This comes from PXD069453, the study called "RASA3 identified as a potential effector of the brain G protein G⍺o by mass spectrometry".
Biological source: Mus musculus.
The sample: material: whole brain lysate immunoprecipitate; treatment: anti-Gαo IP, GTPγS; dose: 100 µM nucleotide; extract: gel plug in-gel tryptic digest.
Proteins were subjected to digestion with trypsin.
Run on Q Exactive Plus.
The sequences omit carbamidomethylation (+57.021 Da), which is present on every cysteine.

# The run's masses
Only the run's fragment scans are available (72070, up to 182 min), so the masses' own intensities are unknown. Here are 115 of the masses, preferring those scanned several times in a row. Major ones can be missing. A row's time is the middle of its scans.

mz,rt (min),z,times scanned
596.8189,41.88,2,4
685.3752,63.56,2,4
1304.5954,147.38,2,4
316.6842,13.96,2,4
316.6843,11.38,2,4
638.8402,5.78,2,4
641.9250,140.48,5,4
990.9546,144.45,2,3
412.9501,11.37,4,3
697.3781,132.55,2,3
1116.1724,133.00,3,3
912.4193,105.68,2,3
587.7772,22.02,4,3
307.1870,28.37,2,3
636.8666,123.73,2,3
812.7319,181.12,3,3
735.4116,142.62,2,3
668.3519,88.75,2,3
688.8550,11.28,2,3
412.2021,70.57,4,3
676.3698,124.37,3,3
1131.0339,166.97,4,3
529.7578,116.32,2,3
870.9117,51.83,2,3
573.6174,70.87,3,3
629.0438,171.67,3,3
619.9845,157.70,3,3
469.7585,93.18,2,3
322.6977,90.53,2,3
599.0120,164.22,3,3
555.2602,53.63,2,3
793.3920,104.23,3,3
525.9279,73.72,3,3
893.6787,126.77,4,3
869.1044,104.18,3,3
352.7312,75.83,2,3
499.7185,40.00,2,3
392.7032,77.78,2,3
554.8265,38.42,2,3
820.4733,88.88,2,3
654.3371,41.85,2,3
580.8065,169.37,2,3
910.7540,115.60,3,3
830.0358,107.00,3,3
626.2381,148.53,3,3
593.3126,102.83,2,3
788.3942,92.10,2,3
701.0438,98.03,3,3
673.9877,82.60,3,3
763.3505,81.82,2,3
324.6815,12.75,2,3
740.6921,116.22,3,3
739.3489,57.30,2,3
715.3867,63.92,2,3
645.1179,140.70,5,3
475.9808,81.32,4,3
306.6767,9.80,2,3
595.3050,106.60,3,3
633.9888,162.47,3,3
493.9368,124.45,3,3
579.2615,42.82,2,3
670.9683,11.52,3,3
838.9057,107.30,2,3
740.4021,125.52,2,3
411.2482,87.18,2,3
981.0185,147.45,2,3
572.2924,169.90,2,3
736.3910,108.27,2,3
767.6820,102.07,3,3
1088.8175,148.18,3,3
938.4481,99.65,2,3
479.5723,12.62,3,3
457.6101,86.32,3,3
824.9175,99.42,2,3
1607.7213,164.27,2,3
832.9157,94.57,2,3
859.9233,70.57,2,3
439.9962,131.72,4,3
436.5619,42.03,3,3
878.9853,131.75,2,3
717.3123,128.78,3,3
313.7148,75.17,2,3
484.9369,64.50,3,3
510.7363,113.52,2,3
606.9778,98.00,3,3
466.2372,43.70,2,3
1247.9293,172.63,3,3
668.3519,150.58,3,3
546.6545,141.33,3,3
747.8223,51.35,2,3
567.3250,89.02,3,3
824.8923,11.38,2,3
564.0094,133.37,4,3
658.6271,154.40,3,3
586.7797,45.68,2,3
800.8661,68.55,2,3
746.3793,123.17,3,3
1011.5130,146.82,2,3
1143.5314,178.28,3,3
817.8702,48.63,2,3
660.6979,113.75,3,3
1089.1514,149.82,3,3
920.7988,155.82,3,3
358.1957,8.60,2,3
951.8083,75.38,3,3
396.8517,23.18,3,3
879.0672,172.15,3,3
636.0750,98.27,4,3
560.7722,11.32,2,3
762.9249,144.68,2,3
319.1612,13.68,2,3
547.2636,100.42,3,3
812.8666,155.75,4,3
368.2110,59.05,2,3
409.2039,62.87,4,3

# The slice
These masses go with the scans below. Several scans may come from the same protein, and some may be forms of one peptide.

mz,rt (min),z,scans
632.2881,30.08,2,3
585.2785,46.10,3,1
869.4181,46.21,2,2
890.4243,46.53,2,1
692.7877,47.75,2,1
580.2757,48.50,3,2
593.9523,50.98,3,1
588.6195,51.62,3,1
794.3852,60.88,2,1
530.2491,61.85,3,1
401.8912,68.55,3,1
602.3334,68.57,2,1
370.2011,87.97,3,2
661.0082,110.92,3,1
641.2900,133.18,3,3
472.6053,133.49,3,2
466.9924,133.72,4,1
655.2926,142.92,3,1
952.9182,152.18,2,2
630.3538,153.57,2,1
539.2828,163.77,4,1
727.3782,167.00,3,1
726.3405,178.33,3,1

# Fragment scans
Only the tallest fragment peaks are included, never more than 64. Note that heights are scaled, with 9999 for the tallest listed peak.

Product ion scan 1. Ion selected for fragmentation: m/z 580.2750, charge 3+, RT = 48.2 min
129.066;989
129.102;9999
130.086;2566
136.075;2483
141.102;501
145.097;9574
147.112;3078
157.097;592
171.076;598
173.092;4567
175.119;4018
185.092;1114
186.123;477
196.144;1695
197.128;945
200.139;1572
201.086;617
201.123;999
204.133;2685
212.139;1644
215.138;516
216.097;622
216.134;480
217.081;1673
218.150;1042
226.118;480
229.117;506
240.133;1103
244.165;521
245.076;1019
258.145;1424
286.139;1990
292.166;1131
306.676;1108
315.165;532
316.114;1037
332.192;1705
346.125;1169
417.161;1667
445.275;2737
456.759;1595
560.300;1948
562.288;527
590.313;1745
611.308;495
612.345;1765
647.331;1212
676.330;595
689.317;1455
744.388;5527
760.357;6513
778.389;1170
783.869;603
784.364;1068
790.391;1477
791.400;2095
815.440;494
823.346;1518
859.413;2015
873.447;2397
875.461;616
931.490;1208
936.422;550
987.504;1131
Assignment: TATDEAYKDPSN[+0.9840]LQGK (secure, 98%)
From: Spectrin alpha chain, non-erythrocytic 1 (Sptan1, P16546)
Matched peaks: 147.112: y1, 204.133: y2, 332.192: y3, 445.275: y4, 560.300: y5, 647.331: y6, 744.388: y7, 859.413: y8, 987.504: y9, 611.308: y11++, 783.869: y14++, 173.092: b2, 129.102: y1-H2O, 130.086: y1-NH3, 186.123: y2-H2O, 315.165: y3-NH3, 145.097: a2, 316.114: internal DEA, 346.125: internal TDE, 417.161: internal ATDE, 136.075: immonium Y, 784.364: y14++ M+1

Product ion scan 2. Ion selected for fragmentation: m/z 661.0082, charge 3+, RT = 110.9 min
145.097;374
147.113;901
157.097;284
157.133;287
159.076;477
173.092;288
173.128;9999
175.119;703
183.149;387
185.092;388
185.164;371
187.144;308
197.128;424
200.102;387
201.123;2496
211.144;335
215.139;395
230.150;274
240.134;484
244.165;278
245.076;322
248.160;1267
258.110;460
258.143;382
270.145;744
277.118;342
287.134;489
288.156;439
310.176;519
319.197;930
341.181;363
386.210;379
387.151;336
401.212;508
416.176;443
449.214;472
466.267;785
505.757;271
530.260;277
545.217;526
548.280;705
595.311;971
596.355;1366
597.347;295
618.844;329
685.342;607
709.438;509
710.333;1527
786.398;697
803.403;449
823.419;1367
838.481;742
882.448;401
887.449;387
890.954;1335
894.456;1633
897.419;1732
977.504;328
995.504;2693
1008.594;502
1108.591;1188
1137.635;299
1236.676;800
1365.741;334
Assignment: SLSAQEEKITALDEFATK (secure, 99%)
From: Spectrin alpha chain, non-erythrocytic 1 (Sptan1, P16546)
Matched peaks: 147.113: y1, 248.160: y2, 319.197: y3, 466.267: y4, 595.311: y5, 710.333: y6, 823.419: y7, 894.456: y8, 995.504: y9, 1108.591: y10, 1236.676: y11, 618.844: y11++, 1365.741: y12, 890.954: y16++, 201.123: b2, 288.156: b3, 230.150: y2-H2O, 977.504: y9-H2O, 803.403: y14-NH3++, 882.448: y16-NH3++, 270.145: b3-H2O, 341.181: b4-H2O, 685.342: b13-NH3++, 173.128: a2, 145.097: internal TA-CO, 159.076: internal SA, 173.092: internal TA, 187.144: internal IT-CO, 197.128: internal IT-H2O, 200.102: internal AQ, 215.139: internal IT, 240.134: internal EK-H2O, 245.076: internal DE, 258.110: internal QE, 258.143: internal EK, 277.118: internal EF, 287.134: internal SAQ, 387.151: internal QEE, 416.176: internal SAQE

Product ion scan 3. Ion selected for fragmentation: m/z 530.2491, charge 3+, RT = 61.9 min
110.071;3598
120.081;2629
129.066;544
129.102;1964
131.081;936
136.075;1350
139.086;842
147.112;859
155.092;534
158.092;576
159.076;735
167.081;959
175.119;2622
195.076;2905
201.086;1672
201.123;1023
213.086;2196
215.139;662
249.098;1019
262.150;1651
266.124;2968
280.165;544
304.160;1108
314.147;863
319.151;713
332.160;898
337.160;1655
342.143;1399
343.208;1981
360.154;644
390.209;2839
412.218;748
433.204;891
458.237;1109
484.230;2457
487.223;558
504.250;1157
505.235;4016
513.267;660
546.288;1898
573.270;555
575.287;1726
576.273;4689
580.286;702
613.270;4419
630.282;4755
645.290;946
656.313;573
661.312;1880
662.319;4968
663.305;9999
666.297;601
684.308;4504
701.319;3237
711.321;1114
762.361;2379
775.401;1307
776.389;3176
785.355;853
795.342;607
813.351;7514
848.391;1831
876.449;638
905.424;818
Assignment: HQAFEAELSAN[+0.9840]QSR (probable, 95%)
From: Spectrin alpha chain, non-erythrocytic 1 (Sptan1, P16546)
Matched peaks: 175.119: y1, 262.150: y2, 390.209: y3, 505.235: y4, 576.273: y5, 663.305: y6, 776.389: y7, 905.424: y8, 266.124: b2, 337.160: b3, 484.230: b4, 613.270: b5, 684.308: b6, 813.351: b7, 158.092: y1-NH3, 487.223: y4-H2O, 645.290: y6-H2O, 249.098: b2-NH3, 319.151: b3-H2O, 666.297: b6-H2O, 795.342: b7-H2O, 656.313: a6, 785.355: a7, 131.081: internal SA-CO, 159.076: internal SA, 201.086: internal EA, 201.123: internal LS, 110.071: immonium H, 120.081: immonium F

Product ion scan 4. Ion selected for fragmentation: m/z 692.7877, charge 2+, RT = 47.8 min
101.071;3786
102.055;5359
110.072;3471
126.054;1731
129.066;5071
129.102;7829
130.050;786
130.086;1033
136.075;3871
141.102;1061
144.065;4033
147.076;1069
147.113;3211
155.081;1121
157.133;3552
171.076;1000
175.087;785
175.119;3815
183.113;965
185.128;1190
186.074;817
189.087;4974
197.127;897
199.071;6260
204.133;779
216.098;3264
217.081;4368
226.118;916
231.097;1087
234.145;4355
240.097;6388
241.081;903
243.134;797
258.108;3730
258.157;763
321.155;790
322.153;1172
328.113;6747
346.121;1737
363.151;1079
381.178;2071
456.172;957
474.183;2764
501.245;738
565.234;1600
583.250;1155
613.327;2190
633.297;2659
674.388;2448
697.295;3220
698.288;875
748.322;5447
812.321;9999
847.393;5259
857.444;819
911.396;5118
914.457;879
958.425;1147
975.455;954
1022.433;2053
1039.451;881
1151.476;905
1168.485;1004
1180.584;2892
Assignment: DTEQVDNW[+15.9949]M[+15.9949]SK (probable, 90%)
From: Spectrin alpha chain, non-erythrocytic 1 (Sptan1, P16546)
Matched peaks: 147.113: y1, 234.145: y2, 381.178: y3, 583.250: y4, 697.295: y5, 812.321: y6, 911.396: y7, 1039.451: y8, 1168.485: y9, 217.081: b2, 346.121: b3, 474.183: b4, 129.102: y1-H2O, 130.086: y1-NH3, 565.234: y4-H2O, 633.297: y5-CH4SO, 748.322: y6-CH4SO, 847.393: y7-CH4SO, 975.455: y8-CH4SO, 1022.433: y8-NH3, 1151.476: y9-NH3, 199.071: b2-H2O, 328.113: b3-H2O, 456.172: b4-H2O, 189.087: a2, 101.071: immonium Q, 102.055: immonium E

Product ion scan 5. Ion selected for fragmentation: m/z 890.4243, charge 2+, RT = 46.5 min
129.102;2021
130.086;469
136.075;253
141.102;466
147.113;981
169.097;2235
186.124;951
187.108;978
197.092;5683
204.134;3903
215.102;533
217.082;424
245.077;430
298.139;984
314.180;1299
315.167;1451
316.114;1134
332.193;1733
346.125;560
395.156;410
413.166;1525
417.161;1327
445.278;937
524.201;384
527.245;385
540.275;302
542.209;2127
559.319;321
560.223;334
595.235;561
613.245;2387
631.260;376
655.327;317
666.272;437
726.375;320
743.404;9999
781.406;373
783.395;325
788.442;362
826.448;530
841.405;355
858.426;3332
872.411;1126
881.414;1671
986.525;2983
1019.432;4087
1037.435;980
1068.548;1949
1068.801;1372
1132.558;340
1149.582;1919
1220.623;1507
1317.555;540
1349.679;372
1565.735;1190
Compared with scan 1, this peptide measures about 41.03 Da heavier. Shared peaks include that scan's y1, y2, y3 and y4.
Assignment: [+42.0106]-TATDEAYKDPSNLQGK (probable, 90%)
From: Spectrin alpha chain, non-erythrocytic 1 (Sptan1, P16546)
Matched peaks: 147.113: y1, 204.134: y2, 332.193: y3, 445.278: y4, 559.319: y5, 743.404: y7, 858.426: y8, 986.525: y9, 1149.582: y10, 1220.623: y11, 1349.679: y12, 1565.735: y14, 215.102: b2, 560.223: b5, 631.260: b6, 1037.435: b9, 129.102: y1-H2O, 130.086: y1-NH3, 186.124: y2-H2O, 314.180: y3-H2O, 315.167: y3-NH3, 726.375: y7-NH3, 841.405: y8-NH3, 1132.558: y10-NH3, 197.092: b2-H2O, 298.139: b3-H2O, 413.166: b4-H2O, 542.209: b5-H2O, 613.245: b6-H2O, 1019.432: b9-H2O, 1317.555: b12-H2O, 187.108: a2, 881.414: precursor-H2O++, 217.082: internal TD, 245.077: internal DE, 316.114: internal DEA, 346.125: internal TDE, 417.161: internal ATDE, 540.275: internal PSNLQ, 136.075: immonium Y

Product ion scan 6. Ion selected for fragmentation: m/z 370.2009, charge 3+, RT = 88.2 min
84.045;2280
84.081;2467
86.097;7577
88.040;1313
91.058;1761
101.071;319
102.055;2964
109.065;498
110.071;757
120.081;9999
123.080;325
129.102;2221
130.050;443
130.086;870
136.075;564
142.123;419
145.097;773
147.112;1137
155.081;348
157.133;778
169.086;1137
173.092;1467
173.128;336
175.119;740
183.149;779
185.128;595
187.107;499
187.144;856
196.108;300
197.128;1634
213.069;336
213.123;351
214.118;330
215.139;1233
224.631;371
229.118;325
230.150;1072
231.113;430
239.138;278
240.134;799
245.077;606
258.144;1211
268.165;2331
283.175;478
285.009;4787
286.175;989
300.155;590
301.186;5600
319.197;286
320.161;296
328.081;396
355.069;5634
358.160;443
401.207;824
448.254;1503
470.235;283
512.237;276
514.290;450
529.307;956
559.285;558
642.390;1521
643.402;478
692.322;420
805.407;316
Assignment: ITALDEFATK (secure, 98%)
From: Spectrin alpha chain, non-erythrocytic 1 (Sptan1, P16546)
Matched peaks: 147.112: y1, 319.197: y3, 215.139: b2, 286.175: b3, 514.290: b5, 129.102: y1-H2O, 130.086: y1-NH3, 230.150: y2-H2O, 301.186: y3-H2O, 448.254: y4-H2O, 224.631: y4-H2O++, 692.322: y6-H2O, 805.407: y7-H2O, 197.128: b2-H2O, 268.165: b3-H2O, 187.144: a2, 145.097: internal TA-CO, 155.081: internal TA-H2O, 157.133: internal AL-CO, 173.092: internal TA, 185.128: internal AL, 229.118: internal LD, 245.077: internal DE, 300.155: internal ALD, 320.161: internal FAT, 358.160: internal LDE, 84.045: immonium E-H2O, 84.081: immonium K-NH3, 86.097: immonium L/I, 88.040: immonium D, 102.055: immonium E, 120.081: immonium F

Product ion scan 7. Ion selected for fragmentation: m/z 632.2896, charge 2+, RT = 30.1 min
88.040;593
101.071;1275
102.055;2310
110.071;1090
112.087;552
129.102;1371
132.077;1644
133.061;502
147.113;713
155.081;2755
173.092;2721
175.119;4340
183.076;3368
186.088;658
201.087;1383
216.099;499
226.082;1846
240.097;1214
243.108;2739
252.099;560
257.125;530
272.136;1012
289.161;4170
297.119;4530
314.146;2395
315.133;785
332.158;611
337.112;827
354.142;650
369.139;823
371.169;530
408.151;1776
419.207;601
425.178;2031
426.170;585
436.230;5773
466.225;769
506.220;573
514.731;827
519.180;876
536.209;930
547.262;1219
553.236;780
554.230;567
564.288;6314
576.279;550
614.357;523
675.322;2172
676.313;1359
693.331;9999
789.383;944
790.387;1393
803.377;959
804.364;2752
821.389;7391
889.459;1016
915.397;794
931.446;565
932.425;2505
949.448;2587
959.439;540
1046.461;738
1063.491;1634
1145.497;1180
Assignment: EANQQQ[+0.9840]QFNR (secure, 98%)
From: Spectrin alpha chain, non-erythrocytic 1 (Sptan1, P16546)
Matched peaks: 175.119: y1, 289.161: y2, 436.230: y3, 564.288: y4, 693.331: y5, 821.389: y6, 949.448: y7, 1063.491: y8, 201.087: b2, 315.133: b3, 272.136: y2-NH3, 419.207: y3-NH3, 547.262: y4-NH3, 804.364: y6-NH3, 932.425: y7-NH3, 1046.461: y8-NH3, 183.076: b2-H2O, 297.119: b3-H2O, 425.178: b4-H2O, 553.236: b5-H2O, 102.055: a1, 173.092: a2, 186.088: internal AN, 243.108: internal NQ, 257.125: internal QQ, 314.146: internal ANQ, 371.169: internal NQQ, 101.071: immonium Q, 112.087: immonium R-NH3

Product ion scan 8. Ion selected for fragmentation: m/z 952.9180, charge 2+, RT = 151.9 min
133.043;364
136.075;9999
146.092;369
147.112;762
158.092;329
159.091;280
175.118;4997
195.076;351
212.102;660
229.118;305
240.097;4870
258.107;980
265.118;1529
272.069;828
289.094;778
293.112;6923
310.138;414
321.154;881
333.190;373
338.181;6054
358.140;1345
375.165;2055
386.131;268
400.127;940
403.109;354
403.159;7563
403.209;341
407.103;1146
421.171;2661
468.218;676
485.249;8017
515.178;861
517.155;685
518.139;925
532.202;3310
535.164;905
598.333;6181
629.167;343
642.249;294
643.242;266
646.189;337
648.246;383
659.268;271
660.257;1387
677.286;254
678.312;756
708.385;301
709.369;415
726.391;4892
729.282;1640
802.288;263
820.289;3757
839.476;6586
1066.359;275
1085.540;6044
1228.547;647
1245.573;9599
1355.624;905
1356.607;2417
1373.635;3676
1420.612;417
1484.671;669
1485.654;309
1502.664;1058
Assignment: [-17.0265]-QQYEQCMDLQLFYR (secure, 99%)
From: Spectrin alpha chain, non-erythrocytic 1 (Sptan1, P16546)
Matched peaks: 175.118: y1, 338.181: y2, 485.249: y3, 598.333: y4, 726.391: y5, 839.476: y6, 1085.540: y8, 1245.573: y9, 1373.635: y10, 1502.664: y11, 240.097: b2, 403.159: b3, 532.202: b4, 660.257: b5, 820.289: b6, 1066.359: b8, 158.092: y1-NH3, 321.154: y2-NH3, 468.218: y3-NH3, 709.369: y5-NH3, 1228.547: y9-NH3, 1355.624: y10-H2O, 1356.607: y10-NH3, 678.312: y10-H2O++, 1484.671: y11-H2O, 1485.654: y11-NH3, 386.131: b3-NH3, 515.178: b4-NH3, 642.249: b5-H2O, 802.288: b6-H2O, 212.102: a2, 375.165: a3, 229.118: internal DL, 258.107: internal EQ, 265.118: internal YE-CO, 289.094: internal QC, 293.112: internal YE, 407.103: internal CMD, 421.171: internal QYE, 535.164: internal QCMD, 133.043: immonium C(cam), 136.075: immonium Y

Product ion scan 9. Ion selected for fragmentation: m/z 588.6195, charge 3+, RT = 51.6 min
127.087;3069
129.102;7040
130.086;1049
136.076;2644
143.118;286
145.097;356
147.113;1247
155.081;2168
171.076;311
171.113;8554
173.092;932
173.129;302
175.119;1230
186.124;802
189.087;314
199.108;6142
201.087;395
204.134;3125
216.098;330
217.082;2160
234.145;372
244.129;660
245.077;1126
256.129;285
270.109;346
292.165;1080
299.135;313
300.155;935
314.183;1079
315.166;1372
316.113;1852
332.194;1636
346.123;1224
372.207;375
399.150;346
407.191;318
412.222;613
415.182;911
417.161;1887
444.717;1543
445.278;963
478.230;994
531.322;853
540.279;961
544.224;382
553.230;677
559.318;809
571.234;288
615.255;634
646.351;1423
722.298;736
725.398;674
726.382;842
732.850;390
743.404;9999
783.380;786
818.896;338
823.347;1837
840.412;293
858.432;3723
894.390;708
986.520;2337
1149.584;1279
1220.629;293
Against scan 5, the neutral mass is about 16.00 Da lighter. Recurring here: scan 5's y3, y4, y5, y7, y8, y9, y10 and y11. Shifted by that mass: that scan's b2 to 199.108, b5 to 544.224, b6 to 615.255.
Assignment: [+26.0157]-TATDEAYKDPSNLQGK (probable, 85%); alternatively something else (outside chance, 15%)
From: Spectrin alpha chain, non-erythrocytic 1 (Sptan1, P16546)
Matched peaks: 147.113: y1, 204.134: y2, 332.194: y3, 445.278: y4, 559.318: y5, 646.351: y6, 743.404: y7, 372.207: y7++, 858.432: y8, 986.520: y9, 1149.584: y10, 1220.629: y11, 732.850: y13++, 783.380: y14++, 818.896: y15++, 199.108: b2, 300.155: b3, 415.182: b4, 544.224: b5, 615.255: b6, 129.102: y1-H2O, 130.086: y1-NH3, 186.124: y2-H2O, 314.183: y3-H2O, 315.166: y3-NH3, 725.398: y7-H2O, 726.382: y7-NH3, 840.412: y8-H2O, 171.113: a2, 145.097: internal AT-CO, 155.081: internal AT-H2O, 173.092: internal AT, 189.087: internal TD-CO, 201.087: internal EA, 217.082: internal TD, 244.129: internal KD, 245.077: internal DE, 292.165: internal YK, 299.135: internal PSN, 316.113: internal DEA, 346.123: internal TDE, 407.191: internal YKD, 412.222: internal PSNL, 417.161: internal ATDE, 478.230: internal AYKD, 540.279: internal PSNLQ, 136.076: immonium Y

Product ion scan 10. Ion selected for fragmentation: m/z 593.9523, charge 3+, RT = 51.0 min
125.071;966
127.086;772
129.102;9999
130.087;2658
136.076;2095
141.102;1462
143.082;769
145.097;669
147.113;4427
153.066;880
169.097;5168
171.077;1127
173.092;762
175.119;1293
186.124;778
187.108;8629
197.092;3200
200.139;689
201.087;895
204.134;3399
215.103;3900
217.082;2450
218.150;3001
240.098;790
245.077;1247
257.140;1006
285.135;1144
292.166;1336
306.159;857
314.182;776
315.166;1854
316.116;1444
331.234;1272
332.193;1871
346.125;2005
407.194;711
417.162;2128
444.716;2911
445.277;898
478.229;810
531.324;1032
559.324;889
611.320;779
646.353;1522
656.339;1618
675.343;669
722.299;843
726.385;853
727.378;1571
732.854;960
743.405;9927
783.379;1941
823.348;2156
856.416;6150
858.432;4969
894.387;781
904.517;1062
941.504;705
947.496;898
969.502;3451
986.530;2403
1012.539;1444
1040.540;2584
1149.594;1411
Same neutral mass as scan 5, in a different charge state, but 4 min later. Recurring here: that scan's y2, y3, y4, y5, y7, y8, y9 and y10.
Assignment: [+42.0106]-TATDEAYKDPSNLQGK (probable, 85%); alternatively something else (outside chance, 15%)
From: Spectrin alpha chain, non-erythrocytic 1 (Sptan1, P16546)
Matched peaks: 147.113: y1, 204.134: y2, 332.193: y3, 445.277: y4, 559.324: y5, 646.353: y6, 743.405: y7, 858.432: y8, 986.530: y9, 1149.594: y10, 675.343: y12++, 732.854: y13++, 783.379: y14++, 215.103: b2, 129.102: y1-H2O, 130.087: y1-NH3, 186.124: y2-H2O, 314.182: y3-H2O, 315.166: y3-NH3, 726.385: y7-NH3, 969.502: y9-NH3, 197.092: b2-H2O, 187.108: a2, 145.097: internal AT-CO, 173.092: internal AT, 201.087: internal EA, 217.082: internal TD, 245.077: internal DE, 292.166: internal YK, 316.116: internal DEA, 346.125: internal TDE, 407.194: internal YKD, 417.162: internal ATDE, 478.229: internal AYKD, 136.076: immonium Y

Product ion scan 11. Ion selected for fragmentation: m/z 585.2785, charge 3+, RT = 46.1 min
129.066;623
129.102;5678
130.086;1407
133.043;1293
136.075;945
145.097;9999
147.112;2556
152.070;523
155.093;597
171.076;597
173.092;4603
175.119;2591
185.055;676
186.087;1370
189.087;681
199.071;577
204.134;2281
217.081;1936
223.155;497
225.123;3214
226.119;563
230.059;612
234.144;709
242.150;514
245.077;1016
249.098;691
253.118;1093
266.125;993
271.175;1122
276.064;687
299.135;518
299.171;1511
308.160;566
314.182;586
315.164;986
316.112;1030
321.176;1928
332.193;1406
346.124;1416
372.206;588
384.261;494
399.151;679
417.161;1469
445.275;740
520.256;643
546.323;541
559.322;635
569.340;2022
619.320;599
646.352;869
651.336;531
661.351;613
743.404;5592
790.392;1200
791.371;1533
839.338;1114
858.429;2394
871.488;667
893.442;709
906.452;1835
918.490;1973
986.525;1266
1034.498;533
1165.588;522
Assignment: no reliable match

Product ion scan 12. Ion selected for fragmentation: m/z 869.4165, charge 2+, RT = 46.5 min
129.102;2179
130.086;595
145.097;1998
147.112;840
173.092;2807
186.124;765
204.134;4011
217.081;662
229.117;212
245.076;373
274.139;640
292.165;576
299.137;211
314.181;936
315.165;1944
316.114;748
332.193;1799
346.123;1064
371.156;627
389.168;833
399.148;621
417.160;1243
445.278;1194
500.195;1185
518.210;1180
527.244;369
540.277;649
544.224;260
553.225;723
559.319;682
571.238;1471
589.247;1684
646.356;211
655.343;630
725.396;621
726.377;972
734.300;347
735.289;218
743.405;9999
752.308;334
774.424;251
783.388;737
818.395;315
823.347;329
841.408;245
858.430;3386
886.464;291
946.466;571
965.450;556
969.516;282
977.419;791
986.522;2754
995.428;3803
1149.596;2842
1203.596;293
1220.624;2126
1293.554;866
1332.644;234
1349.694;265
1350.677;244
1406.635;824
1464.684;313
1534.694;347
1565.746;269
Against scan 1, this peptide measures about 0.98 Da lighter. Recurring here: that scan's b2, y1, y2, y3 and y4. Shifted by that mass: that scan's y5 to 559.319, y6 to 646.356, y7 to 743.405, y8 to 858.430, y9 to 986.522.
Assignment: TATDEAYKDPSNLQGK (secure, 99%)
From: Spectrin alpha chain, non-erythrocytic 1 (Sptan1, P16546)
Matched peaks: 147.112: y1, 204.134: y2, 332.193: y3, 445.278: y4, 559.319: y5, 646.356: y6, 743.405: y7, 858.430: y8, 986.522: y9, 1149.596: y10, 1220.624: y11, 1464.684: y13, 1565.746: y14, 173.092: b2, 274.139: b3, 389.168: b4, 518.210: b5, 589.247: b6, 752.308: b7, 995.428: b9, 1293.554: b12, 1406.635: b13, 1534.694: b14, 129.102: y1-H2O, 130.086: y1-NH3, 186.124: y2-H2O, 314.181: y3-H2O, 315.165: y3-NH3, 725.396: y7-H2O, 726.377: y7-NH3, 841.408: y8-NH3, 1203.596: y11-NH3, 1332.644: y12-NH3, 371.156: b4-H2O, 500.195: b5-H2O, 571.238: b6-H2O, 734.300: b7-H2O, 977.419: b9-H2O, 145.097: a2, 217.081: internal TD, 245.076: internal DE, 292.165: internal YK, 299.137: internal PSN, 316.114: internal DEA, 346.123: internal TDE, 417.160: internal ATDE, 540.277: internal PSNLQ

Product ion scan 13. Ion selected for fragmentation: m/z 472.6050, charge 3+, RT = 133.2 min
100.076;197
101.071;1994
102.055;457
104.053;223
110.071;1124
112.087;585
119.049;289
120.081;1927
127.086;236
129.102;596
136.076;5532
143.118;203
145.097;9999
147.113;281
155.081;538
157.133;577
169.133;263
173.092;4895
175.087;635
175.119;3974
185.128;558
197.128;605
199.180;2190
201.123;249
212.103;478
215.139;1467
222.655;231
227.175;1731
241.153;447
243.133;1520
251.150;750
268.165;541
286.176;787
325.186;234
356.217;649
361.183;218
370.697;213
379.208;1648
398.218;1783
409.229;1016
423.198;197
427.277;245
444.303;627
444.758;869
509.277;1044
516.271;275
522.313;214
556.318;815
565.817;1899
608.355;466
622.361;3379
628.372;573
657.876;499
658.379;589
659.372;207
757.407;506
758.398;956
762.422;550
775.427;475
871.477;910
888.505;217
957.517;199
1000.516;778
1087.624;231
Assignment: TALLELW[+15.9949]ELRR (favoured, 75%); alternatively something else (outside chance, 25%)
From: Spectrin alpha chain, non-erythrocytic 1 (Sptan1, P16546), if the peptide is right
Matched peaks: 175.119: y1, 444.303: y3, 222.655: y3++, 775.427: y5, 888.505: y6, 444.758: y6++, 509.277: y7++, 565.817: y8++, 622.361: y9++, 657.876: y10++, 173.092: b2, 286.176: b3, 427.277: y3-NH3, 556.318: y4-NH3, 757.407: y5-H2O, 758.398: y5-NH3, 379.208: y5-H2O++, 871.477: y6-NH3, 1000.516: y7-NH3, 155.081: b2-H2O, 268.165: b3-H2O, 145.097: a2, 157.133: internal AL-CO, 185.128: internal AL, 199.180: internal LL-CO, 215.139: internal LE-CO, 227.175: internal LL, 243.133: internal LE, 356.217: internal LLE, 102.055: immonium E, 112.087: immonium R-NH3, 658.379: y10++ M+1

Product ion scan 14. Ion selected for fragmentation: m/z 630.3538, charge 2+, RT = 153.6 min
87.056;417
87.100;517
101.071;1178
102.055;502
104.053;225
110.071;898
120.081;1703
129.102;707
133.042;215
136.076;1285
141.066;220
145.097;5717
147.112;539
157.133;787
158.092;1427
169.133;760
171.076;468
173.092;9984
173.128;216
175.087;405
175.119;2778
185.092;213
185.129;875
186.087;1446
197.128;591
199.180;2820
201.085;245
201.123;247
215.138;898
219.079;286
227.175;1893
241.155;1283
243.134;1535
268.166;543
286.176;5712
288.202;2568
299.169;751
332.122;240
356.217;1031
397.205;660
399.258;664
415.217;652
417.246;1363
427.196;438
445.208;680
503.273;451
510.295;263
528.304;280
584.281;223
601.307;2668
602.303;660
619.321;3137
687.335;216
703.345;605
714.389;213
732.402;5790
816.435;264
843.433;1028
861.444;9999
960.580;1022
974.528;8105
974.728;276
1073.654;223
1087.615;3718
Assignment: TALLELW[+15.9949]ELR (probable, 90%)
From: Spectrin alpha chain, non-erythrocytic 1 (Sptan1, P16546)
Matched peaks: 175.119: y1, 288.202: y2, 417.246: y3, 619.321: y4, 732.402: y5, 861.444: y6, 974.528: y7, 1087.615: y8, 173.092: b2, 286.176: b3, 399.258: b4, 528.304: b5, 158.092: y1-NH3, 601.307: y4-H2O, 714.389: y5-H2O, 843.433: y6-H2O, 268.166: b3-H2O, 510.295: b5-H2O, 145.097: a2, 157.133: internal AL-CO, 185.129: internal AL, 199.180: internal LL-CO, 215.138: internal LE-CO, 227.175: internal LL, 243.134: internal LE, 332.122: internal W[+15.9949]E, 356.217: internal LLE, 427.196: internal ELW[+15.9949]-H2O, 445.208: internal ELW[+15.9949], 102.055: immonium E

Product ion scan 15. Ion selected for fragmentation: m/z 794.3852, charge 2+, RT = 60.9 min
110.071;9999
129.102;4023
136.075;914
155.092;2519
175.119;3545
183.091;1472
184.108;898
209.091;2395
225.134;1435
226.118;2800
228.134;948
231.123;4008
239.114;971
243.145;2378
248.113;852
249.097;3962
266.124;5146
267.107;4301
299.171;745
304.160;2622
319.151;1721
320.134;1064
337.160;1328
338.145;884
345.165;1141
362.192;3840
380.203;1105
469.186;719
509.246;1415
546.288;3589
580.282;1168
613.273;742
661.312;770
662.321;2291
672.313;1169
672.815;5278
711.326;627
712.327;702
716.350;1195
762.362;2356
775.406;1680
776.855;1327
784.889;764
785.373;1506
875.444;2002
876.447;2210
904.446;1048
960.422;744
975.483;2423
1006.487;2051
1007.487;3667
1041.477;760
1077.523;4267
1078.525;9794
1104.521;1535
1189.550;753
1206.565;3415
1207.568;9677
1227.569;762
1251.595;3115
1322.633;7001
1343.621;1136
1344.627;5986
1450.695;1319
Relative to scan 3, this peptide measures about 0.97 Da lighter. The peaks in common include scan 3's b2, b3, b5 and y1. Moved by the same mass: that scan's y6 to 662.321, y7 to 775.406, y8 to 904.446.
Assignment: HQAFEAELSANQSR (probable, 90%)
From: Spectrin alpha chain, non-erythrocytic 1 (Sptan1, P16546)
Matched peaks: 175.119: y1, 662.321: y6, 775.406: y7, 904.446: y8, 975.483: y9, 1104.521: y10, 1251.595: y11, 1322.633: y12, 1450.695: y13, 266.124: b2, 337.160: b3, 613.273: b5, 248.113: b2-H2O, 249.097: b2-NH3, 319.151: b3-H2O, 320.134: b3-NH3, 785.373: precursor-H2O++, 110.071: immonium H
Probable co-eluting peptide: NKHEAMITDLEER, charge 2, m/z 793.38; its peaks: 243.145: b2, 304.160: y2, 380.203: b3, 509.246: b4, 546.288: y4, 580.282: b5, 661.312: y5, 711.326: b6, 762.362: y6, 875.444: y7, 1006.487: y8, 1077.523: y9, 1206.565: y10, 1343.621: y11

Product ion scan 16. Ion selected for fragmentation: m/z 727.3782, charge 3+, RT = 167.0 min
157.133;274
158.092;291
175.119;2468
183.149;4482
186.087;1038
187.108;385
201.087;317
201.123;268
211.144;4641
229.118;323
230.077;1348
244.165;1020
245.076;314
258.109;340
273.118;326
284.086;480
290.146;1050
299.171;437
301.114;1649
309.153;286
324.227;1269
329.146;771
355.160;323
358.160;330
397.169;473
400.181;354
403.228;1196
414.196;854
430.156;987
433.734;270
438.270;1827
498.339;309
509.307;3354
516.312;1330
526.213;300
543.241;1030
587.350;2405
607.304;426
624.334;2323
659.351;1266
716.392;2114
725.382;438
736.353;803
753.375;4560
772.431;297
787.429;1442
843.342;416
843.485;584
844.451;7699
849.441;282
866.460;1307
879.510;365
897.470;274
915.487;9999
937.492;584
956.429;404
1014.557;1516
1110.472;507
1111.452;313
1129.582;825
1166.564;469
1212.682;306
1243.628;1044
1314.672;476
Assignment: [+26.0157]-ALINADELANDVAGAEALLDR (probable, 90%)
From: Spectrin alpha chain, non-erythrocytic 1 (Sptan1, P16546)
Matched peaks: 175.119: y1, 290.146: y2, 403.228: y3, 516.312: y4, 587.350: y5, 716.392: y6, 787.429: y7, 844.451: y8, 915.487: y9, 1014.557: y10, 1129.582: y11, 1243.628: y12, 1314.672: y13, 211.144: b2, 324.227: b3, 438.270: b4, 509.307: b5, 624.334: b6, 753.375: b7, 866.460: b8, 937.492: b9, 1166.564: b11, 158.092: y1-NH3, 273.118: y2-NH3, 897.470: y9-H2O, 607.304: b6-NH3, 736.353: b7-NH3, 849.441: b8-NH3, 183.149: a2, 725.382: a7, 186.087: internal NA, 201.087: internal AE, 201.123: internal LD-CO, 229.118: internal LD, 230.077: internal ND, 245.076: internal DE, 258.109: internal GAE, 299.171: internal INA, 301.114: internal NAD, 329.146: internal NDV, 358.160: internal DEL, 400.181: internal ANDV, 414.196: internal INAD, 430.156: internal NADE

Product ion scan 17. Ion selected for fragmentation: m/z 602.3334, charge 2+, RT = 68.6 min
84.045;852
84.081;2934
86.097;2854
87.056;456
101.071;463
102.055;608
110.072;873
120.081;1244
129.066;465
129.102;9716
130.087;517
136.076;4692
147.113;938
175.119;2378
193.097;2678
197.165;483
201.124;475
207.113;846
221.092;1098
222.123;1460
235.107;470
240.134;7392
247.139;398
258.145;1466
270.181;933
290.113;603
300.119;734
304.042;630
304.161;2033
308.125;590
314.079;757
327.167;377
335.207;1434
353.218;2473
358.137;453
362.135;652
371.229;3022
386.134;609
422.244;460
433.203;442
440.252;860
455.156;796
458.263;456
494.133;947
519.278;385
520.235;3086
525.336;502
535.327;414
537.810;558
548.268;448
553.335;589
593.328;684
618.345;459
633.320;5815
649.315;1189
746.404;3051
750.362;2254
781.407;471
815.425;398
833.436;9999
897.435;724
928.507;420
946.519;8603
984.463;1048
Assignment: EKLSILSEER (secure, 99%)
From: Spectrin alpha chain, non-erythrocytic 1 (Sptan1, P16546)
Matched peaks: 175.119: y1, 304.161: y2, 433.203: y3, 520.235: y4, 633.320: y5, 746.404: y6, 833.436: y7, 946.519: y8, 537.810: y9++, 258.145: b2, 371.229: b3, 458.263: b4, 815.425: y7-H2O, 928.507: y8-H2O, 240.134: b2-H2O, 353.218: b3-H2O, 440.252: b4-H2O, 553.335: b5-H2O, 102.055: a1, 593.328: precursor-H2O++, 201.124: internal LS, 84.045: immonium E-H2O, 84.081: immonium K-NH3, 86.097: immonium L/I

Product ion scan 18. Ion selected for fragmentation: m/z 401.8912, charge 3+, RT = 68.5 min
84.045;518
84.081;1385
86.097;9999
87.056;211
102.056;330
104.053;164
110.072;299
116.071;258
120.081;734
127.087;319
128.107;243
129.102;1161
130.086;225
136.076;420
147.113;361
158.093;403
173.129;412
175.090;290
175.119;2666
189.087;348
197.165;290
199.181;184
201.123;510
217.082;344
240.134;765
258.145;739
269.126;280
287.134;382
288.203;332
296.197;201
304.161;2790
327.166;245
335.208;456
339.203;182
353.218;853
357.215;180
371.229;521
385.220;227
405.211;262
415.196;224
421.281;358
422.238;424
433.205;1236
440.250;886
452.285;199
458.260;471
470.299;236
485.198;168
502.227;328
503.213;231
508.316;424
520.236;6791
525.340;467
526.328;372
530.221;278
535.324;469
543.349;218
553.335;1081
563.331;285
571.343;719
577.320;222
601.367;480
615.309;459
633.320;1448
The same neutral mass as scan 17, at another charge and at about the same time. The peaks in common include scan 17's b2, b3, b4, y1, y2, y3, y4 and y5.
Assignment: EKLSILSEER (secure, 99%)
From: Spectrin alpha chain, non-erythrocytic 1 (Sptan1, P16546)
Matched peaks: 175.119: y1, 304.161: y2, 433.205: y3, 520.236: y4, 633.320: y5, 258.145: b2, 371.229: b3, 458.260: b4, 571.343: b5, 158.093: y1-NH3, 287.134: y2-NH3, 415.196: y3-H2O, 502.227: y4-H2O, 503.213: y4-NH3, 615.309: y5-H2O, 240.134: b2-H2O, 353.218: b3-H2O, 440.250: b4-H2O, 553.335: b5-H2O, 102.056: a1, 543.349: a5, 173.129: internal LS-CO, 189.087: internal SE-CO, 201.123: internal LS, 217.082: internal SE, 84.045: immonium E-H2O, 84.081: immonium K-NH3, 86.097: immonium L/I

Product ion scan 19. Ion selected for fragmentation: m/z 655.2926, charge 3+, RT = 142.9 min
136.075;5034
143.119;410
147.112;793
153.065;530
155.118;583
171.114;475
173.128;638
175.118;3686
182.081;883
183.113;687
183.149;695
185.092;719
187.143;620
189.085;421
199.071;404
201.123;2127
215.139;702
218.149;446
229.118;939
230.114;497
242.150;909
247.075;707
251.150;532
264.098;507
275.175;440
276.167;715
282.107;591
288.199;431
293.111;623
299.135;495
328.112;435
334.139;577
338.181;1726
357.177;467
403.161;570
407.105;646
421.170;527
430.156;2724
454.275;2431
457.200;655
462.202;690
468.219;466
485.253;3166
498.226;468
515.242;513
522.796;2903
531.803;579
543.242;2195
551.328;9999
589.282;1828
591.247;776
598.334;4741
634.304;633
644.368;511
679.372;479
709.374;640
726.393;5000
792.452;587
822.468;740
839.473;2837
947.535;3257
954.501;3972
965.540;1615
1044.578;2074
Compared with scan 8, this peptide measures about 59.03 Da heavier. The peaks in common include scan 8's y1, y2, y3, y4, y5 and y6. Shifted by that mass: scan 8's b2 to 299.135, b3 to 462.202, b4 to 591.247.
Assignment: [+42.0106]-QQYEQCMDLQLFYR (probable, 90%)
From: Spectrin alpha chain, non-erythrocytic 1 (Sptan1, P16546)
Matched peaks: 175.118: y1, 338.181: y2, 485.253: y3, 598.334: y4, 726.393: y5, 839.473: y6, 954.501: y7, 299.135: b2, 462.202: b3, 591.247: b4, 468.219: y3-NH3, 709.374: y5-NH3, 282.107: b2-NH3, 357.177: internal DLQ, 403.161: internal QYE-H2O, 407.105: internal CMD, 421.170: internal QYE, 136.075: immonium Y

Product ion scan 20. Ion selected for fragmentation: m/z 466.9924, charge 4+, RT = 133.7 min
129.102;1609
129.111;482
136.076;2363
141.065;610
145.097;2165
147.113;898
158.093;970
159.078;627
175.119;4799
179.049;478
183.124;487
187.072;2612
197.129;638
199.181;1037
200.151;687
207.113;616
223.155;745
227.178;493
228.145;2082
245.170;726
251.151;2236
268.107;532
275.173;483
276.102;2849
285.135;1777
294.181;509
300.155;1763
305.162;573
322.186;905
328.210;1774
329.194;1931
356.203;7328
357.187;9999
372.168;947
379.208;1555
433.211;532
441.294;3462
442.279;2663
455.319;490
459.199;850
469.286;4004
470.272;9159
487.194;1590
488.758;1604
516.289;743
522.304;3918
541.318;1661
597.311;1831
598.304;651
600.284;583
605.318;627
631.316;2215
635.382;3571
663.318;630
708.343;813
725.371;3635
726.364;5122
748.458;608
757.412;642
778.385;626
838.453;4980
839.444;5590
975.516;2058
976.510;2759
Assignment: RAQ[+0.9840]LADSFHLQQFFR (favoured, 65%); alternatively RAQLADSFHLQ[+0.9840]QFFR (outside chance, 20%); alternatively something else (outside chance, 15%)
These differ only in where the modification sits.
From: Spectrin alpha chain, non-erythrocytic 1 (Sptan1, P16546)
Matched peaks for the first candidate: 175.119: y1, 322.186: y2, 597.311: y4, 725.371: y5, 838.453: y6, 975.516: y7, 605.318: y9++, 228.145: b2, 357.187: b3, 470.272: b4, 158.093: y1-NH3, 305.162: y2-NH3, 708.343: y5-NH3, 129.111: a1, 200.151: a2, 329.194: a3, 442.279: a4, 300.155: internal LAD, 372.168: internal SFH, 379.208: internal HLQ, 487.194: internal DSFH

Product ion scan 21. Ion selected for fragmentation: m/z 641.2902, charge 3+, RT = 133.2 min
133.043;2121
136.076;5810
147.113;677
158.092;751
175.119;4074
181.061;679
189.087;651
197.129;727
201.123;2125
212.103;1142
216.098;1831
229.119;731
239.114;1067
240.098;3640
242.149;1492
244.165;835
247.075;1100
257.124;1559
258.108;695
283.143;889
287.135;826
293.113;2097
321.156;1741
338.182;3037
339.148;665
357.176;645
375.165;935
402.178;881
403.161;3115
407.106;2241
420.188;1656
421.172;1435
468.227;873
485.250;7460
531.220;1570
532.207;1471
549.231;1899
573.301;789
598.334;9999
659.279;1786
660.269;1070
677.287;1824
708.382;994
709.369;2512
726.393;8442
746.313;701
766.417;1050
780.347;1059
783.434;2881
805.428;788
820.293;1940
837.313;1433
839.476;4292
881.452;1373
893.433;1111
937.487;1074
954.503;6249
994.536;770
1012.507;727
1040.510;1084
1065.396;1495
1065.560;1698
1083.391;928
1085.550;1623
Against scan 8, the neutral mass is about 17.03 Da heavier. Recurring here: that scan's y1, y2, y3, y4, y5, y6 and y8. Moved by the same mass: that scan's b2 to 257.124, b3 to 420.188, b4 to 549.231, b5 to 677.287, b6 to 837.313.
Assignment: QQYEQCMDLQLFYR (secure, 99%)
From: Spectrin alpha chain, non-erythrocytic 1 (Sptan1, P16546)
Matched peaks: 175.119: y1, 338.182: y2, 485.250: y3, 598.334: y4, 726.393: y5, 839.476: y6, 954.503: y7, 1085.550: y8, 257.124: b2, 420.188: b3, 549.231: b4, 677.287: b5, 837.313: b6, 1083.391: b8, 158.092: y1-NH3, 321.156: y2-NH3, 468.227: y3-NH3, 709.369: y5-NH3, 239.114: b2-H2O, 240.098: b2-NH3, 402.178: b3-H2O, 403.161: b3-NH3, 531.220: b4-H2O, 532.207: b4-NH3, 659.279: b5-H2O, 820.293: b6-NH3, 201.123: internal DL-CO, 229.119: internal DL, 242.149: internal LQ, 247.075: internal MD, 258.108: internal EQ, 293.113: internal YE, 357.176: internal DLQ, 407.106: internal CMD, 421.172: internal QYE, 133.043: immonium C(cam), 136.076: immonium Y

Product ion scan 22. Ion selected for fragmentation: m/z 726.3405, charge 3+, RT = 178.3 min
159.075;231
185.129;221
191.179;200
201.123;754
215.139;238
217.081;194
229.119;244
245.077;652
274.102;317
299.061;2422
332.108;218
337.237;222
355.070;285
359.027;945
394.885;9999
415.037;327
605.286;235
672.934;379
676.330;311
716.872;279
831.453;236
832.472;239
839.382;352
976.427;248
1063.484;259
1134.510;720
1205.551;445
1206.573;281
Assignment: SADESGQALLAASHYASDEVR (probable, 90%)
From: Spectrin alpha chain, non-erythrocytic 1 (Sptan1, P16546)
Matched peaks: 605.286: y5, 676.330: y6, 839.382: y7, 1063.484: y9, 1134.510: y10, 1205.551: y11, 159.075: b2, 274.102: b3

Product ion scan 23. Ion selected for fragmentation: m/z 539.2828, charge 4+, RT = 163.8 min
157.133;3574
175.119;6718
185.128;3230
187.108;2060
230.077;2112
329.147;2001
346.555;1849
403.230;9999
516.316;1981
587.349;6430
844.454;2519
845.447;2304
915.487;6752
Compared with scan 16, this peptide measures about 26.01 Da lighter. Recurring here: scan 16's y1, y3, y4, y5, y8 and y9. Shifted by that mass: scan 16's b2 to 185.128.
Assignment: ALINADELANDVAGAEALLDR (probable, 90%)
From: Spectrin alpha chain, non-erythrocytic 1 (Sptan1, P16546)
Matched peaks: 175.119: y1, 403.230: y3, 516.316: y4, 587.349: y5, 844.454: y8, 915.487: y9, 185.128: b2, 157.133: a2, 230.077: internal ND, 329.147: internal NDV

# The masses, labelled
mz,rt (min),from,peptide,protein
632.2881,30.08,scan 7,EANQQQ[+0.9840]QFNR,Sptan1
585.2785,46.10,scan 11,unknown,-
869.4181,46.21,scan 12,TATDEAYKDPSNLQGK,Sptan1
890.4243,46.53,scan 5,[+42.0106]-TATDEAYKDPSNLQGK,Sptan1
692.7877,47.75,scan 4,DTEQVDNW[+15.9949]M[+15.9949]SK,Sptan1
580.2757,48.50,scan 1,TATDEAYKDPSN[+0.9840]LQGK,Sptan1
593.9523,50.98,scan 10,[+42.0106]-TATDEAYKDPSNLQGK,Sptan1
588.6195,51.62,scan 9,[+26.0157]-TATDEAYKDPSNLQGK,Sptan1
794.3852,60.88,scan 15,HQAFEAELSANQSR,Sptan1
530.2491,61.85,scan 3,HQAFEAELSAN[+0.9840]QSR,Sptan1
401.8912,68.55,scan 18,EKLSILSEER,Sptan1
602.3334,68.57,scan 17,EKLSILSEER,Sptan1
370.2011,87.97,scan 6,ITALDEFATK,Sptan1
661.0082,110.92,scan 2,SLSAQEEKITALDEFATK,Sptan1
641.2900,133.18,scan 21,QQYEQCMDLQLFYR,Sptan1
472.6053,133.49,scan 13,TALLELW[+15.9949]ELRR (uncertain),"Sptan1, if the peptide is right"
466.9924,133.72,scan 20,RAQ[+0.9840]LADSFHLQQFFR (site uncertain),Sptan1
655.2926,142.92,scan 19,[+42.0106]-QQYEQCMDLQLFYR,Sptan1
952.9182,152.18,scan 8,[-17.0265]-QQYEQCMDLQLFYR,Sptan1
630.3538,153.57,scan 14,TALLELW[+15.9949]ELR,Sptan1
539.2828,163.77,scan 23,ALINADELANDVAGAEALLDR,Sptan1
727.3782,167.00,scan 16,[+26.0157]-ALINADELANDVAGAEALLDR,Sptan1
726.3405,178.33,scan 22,SADESGQALLAASHYASDEVR,Sptan1

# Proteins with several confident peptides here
- Scans 1, 2, 3, 4, 5, 6, 7, 8, 9, 10, 12, 14, 15, 16, 17, 18, 19, 20, 21, 22 and 23: 12 peptides of Spectrin alpha chain, non-erythrocytic 1 (Sptan1, P16546). These scans cover residues 382-402, 419-459, 461-485, 515-532, 566-580, 595-610, 614-627 and 676-685 of its 2472 residues. Scan 13 may belong here too.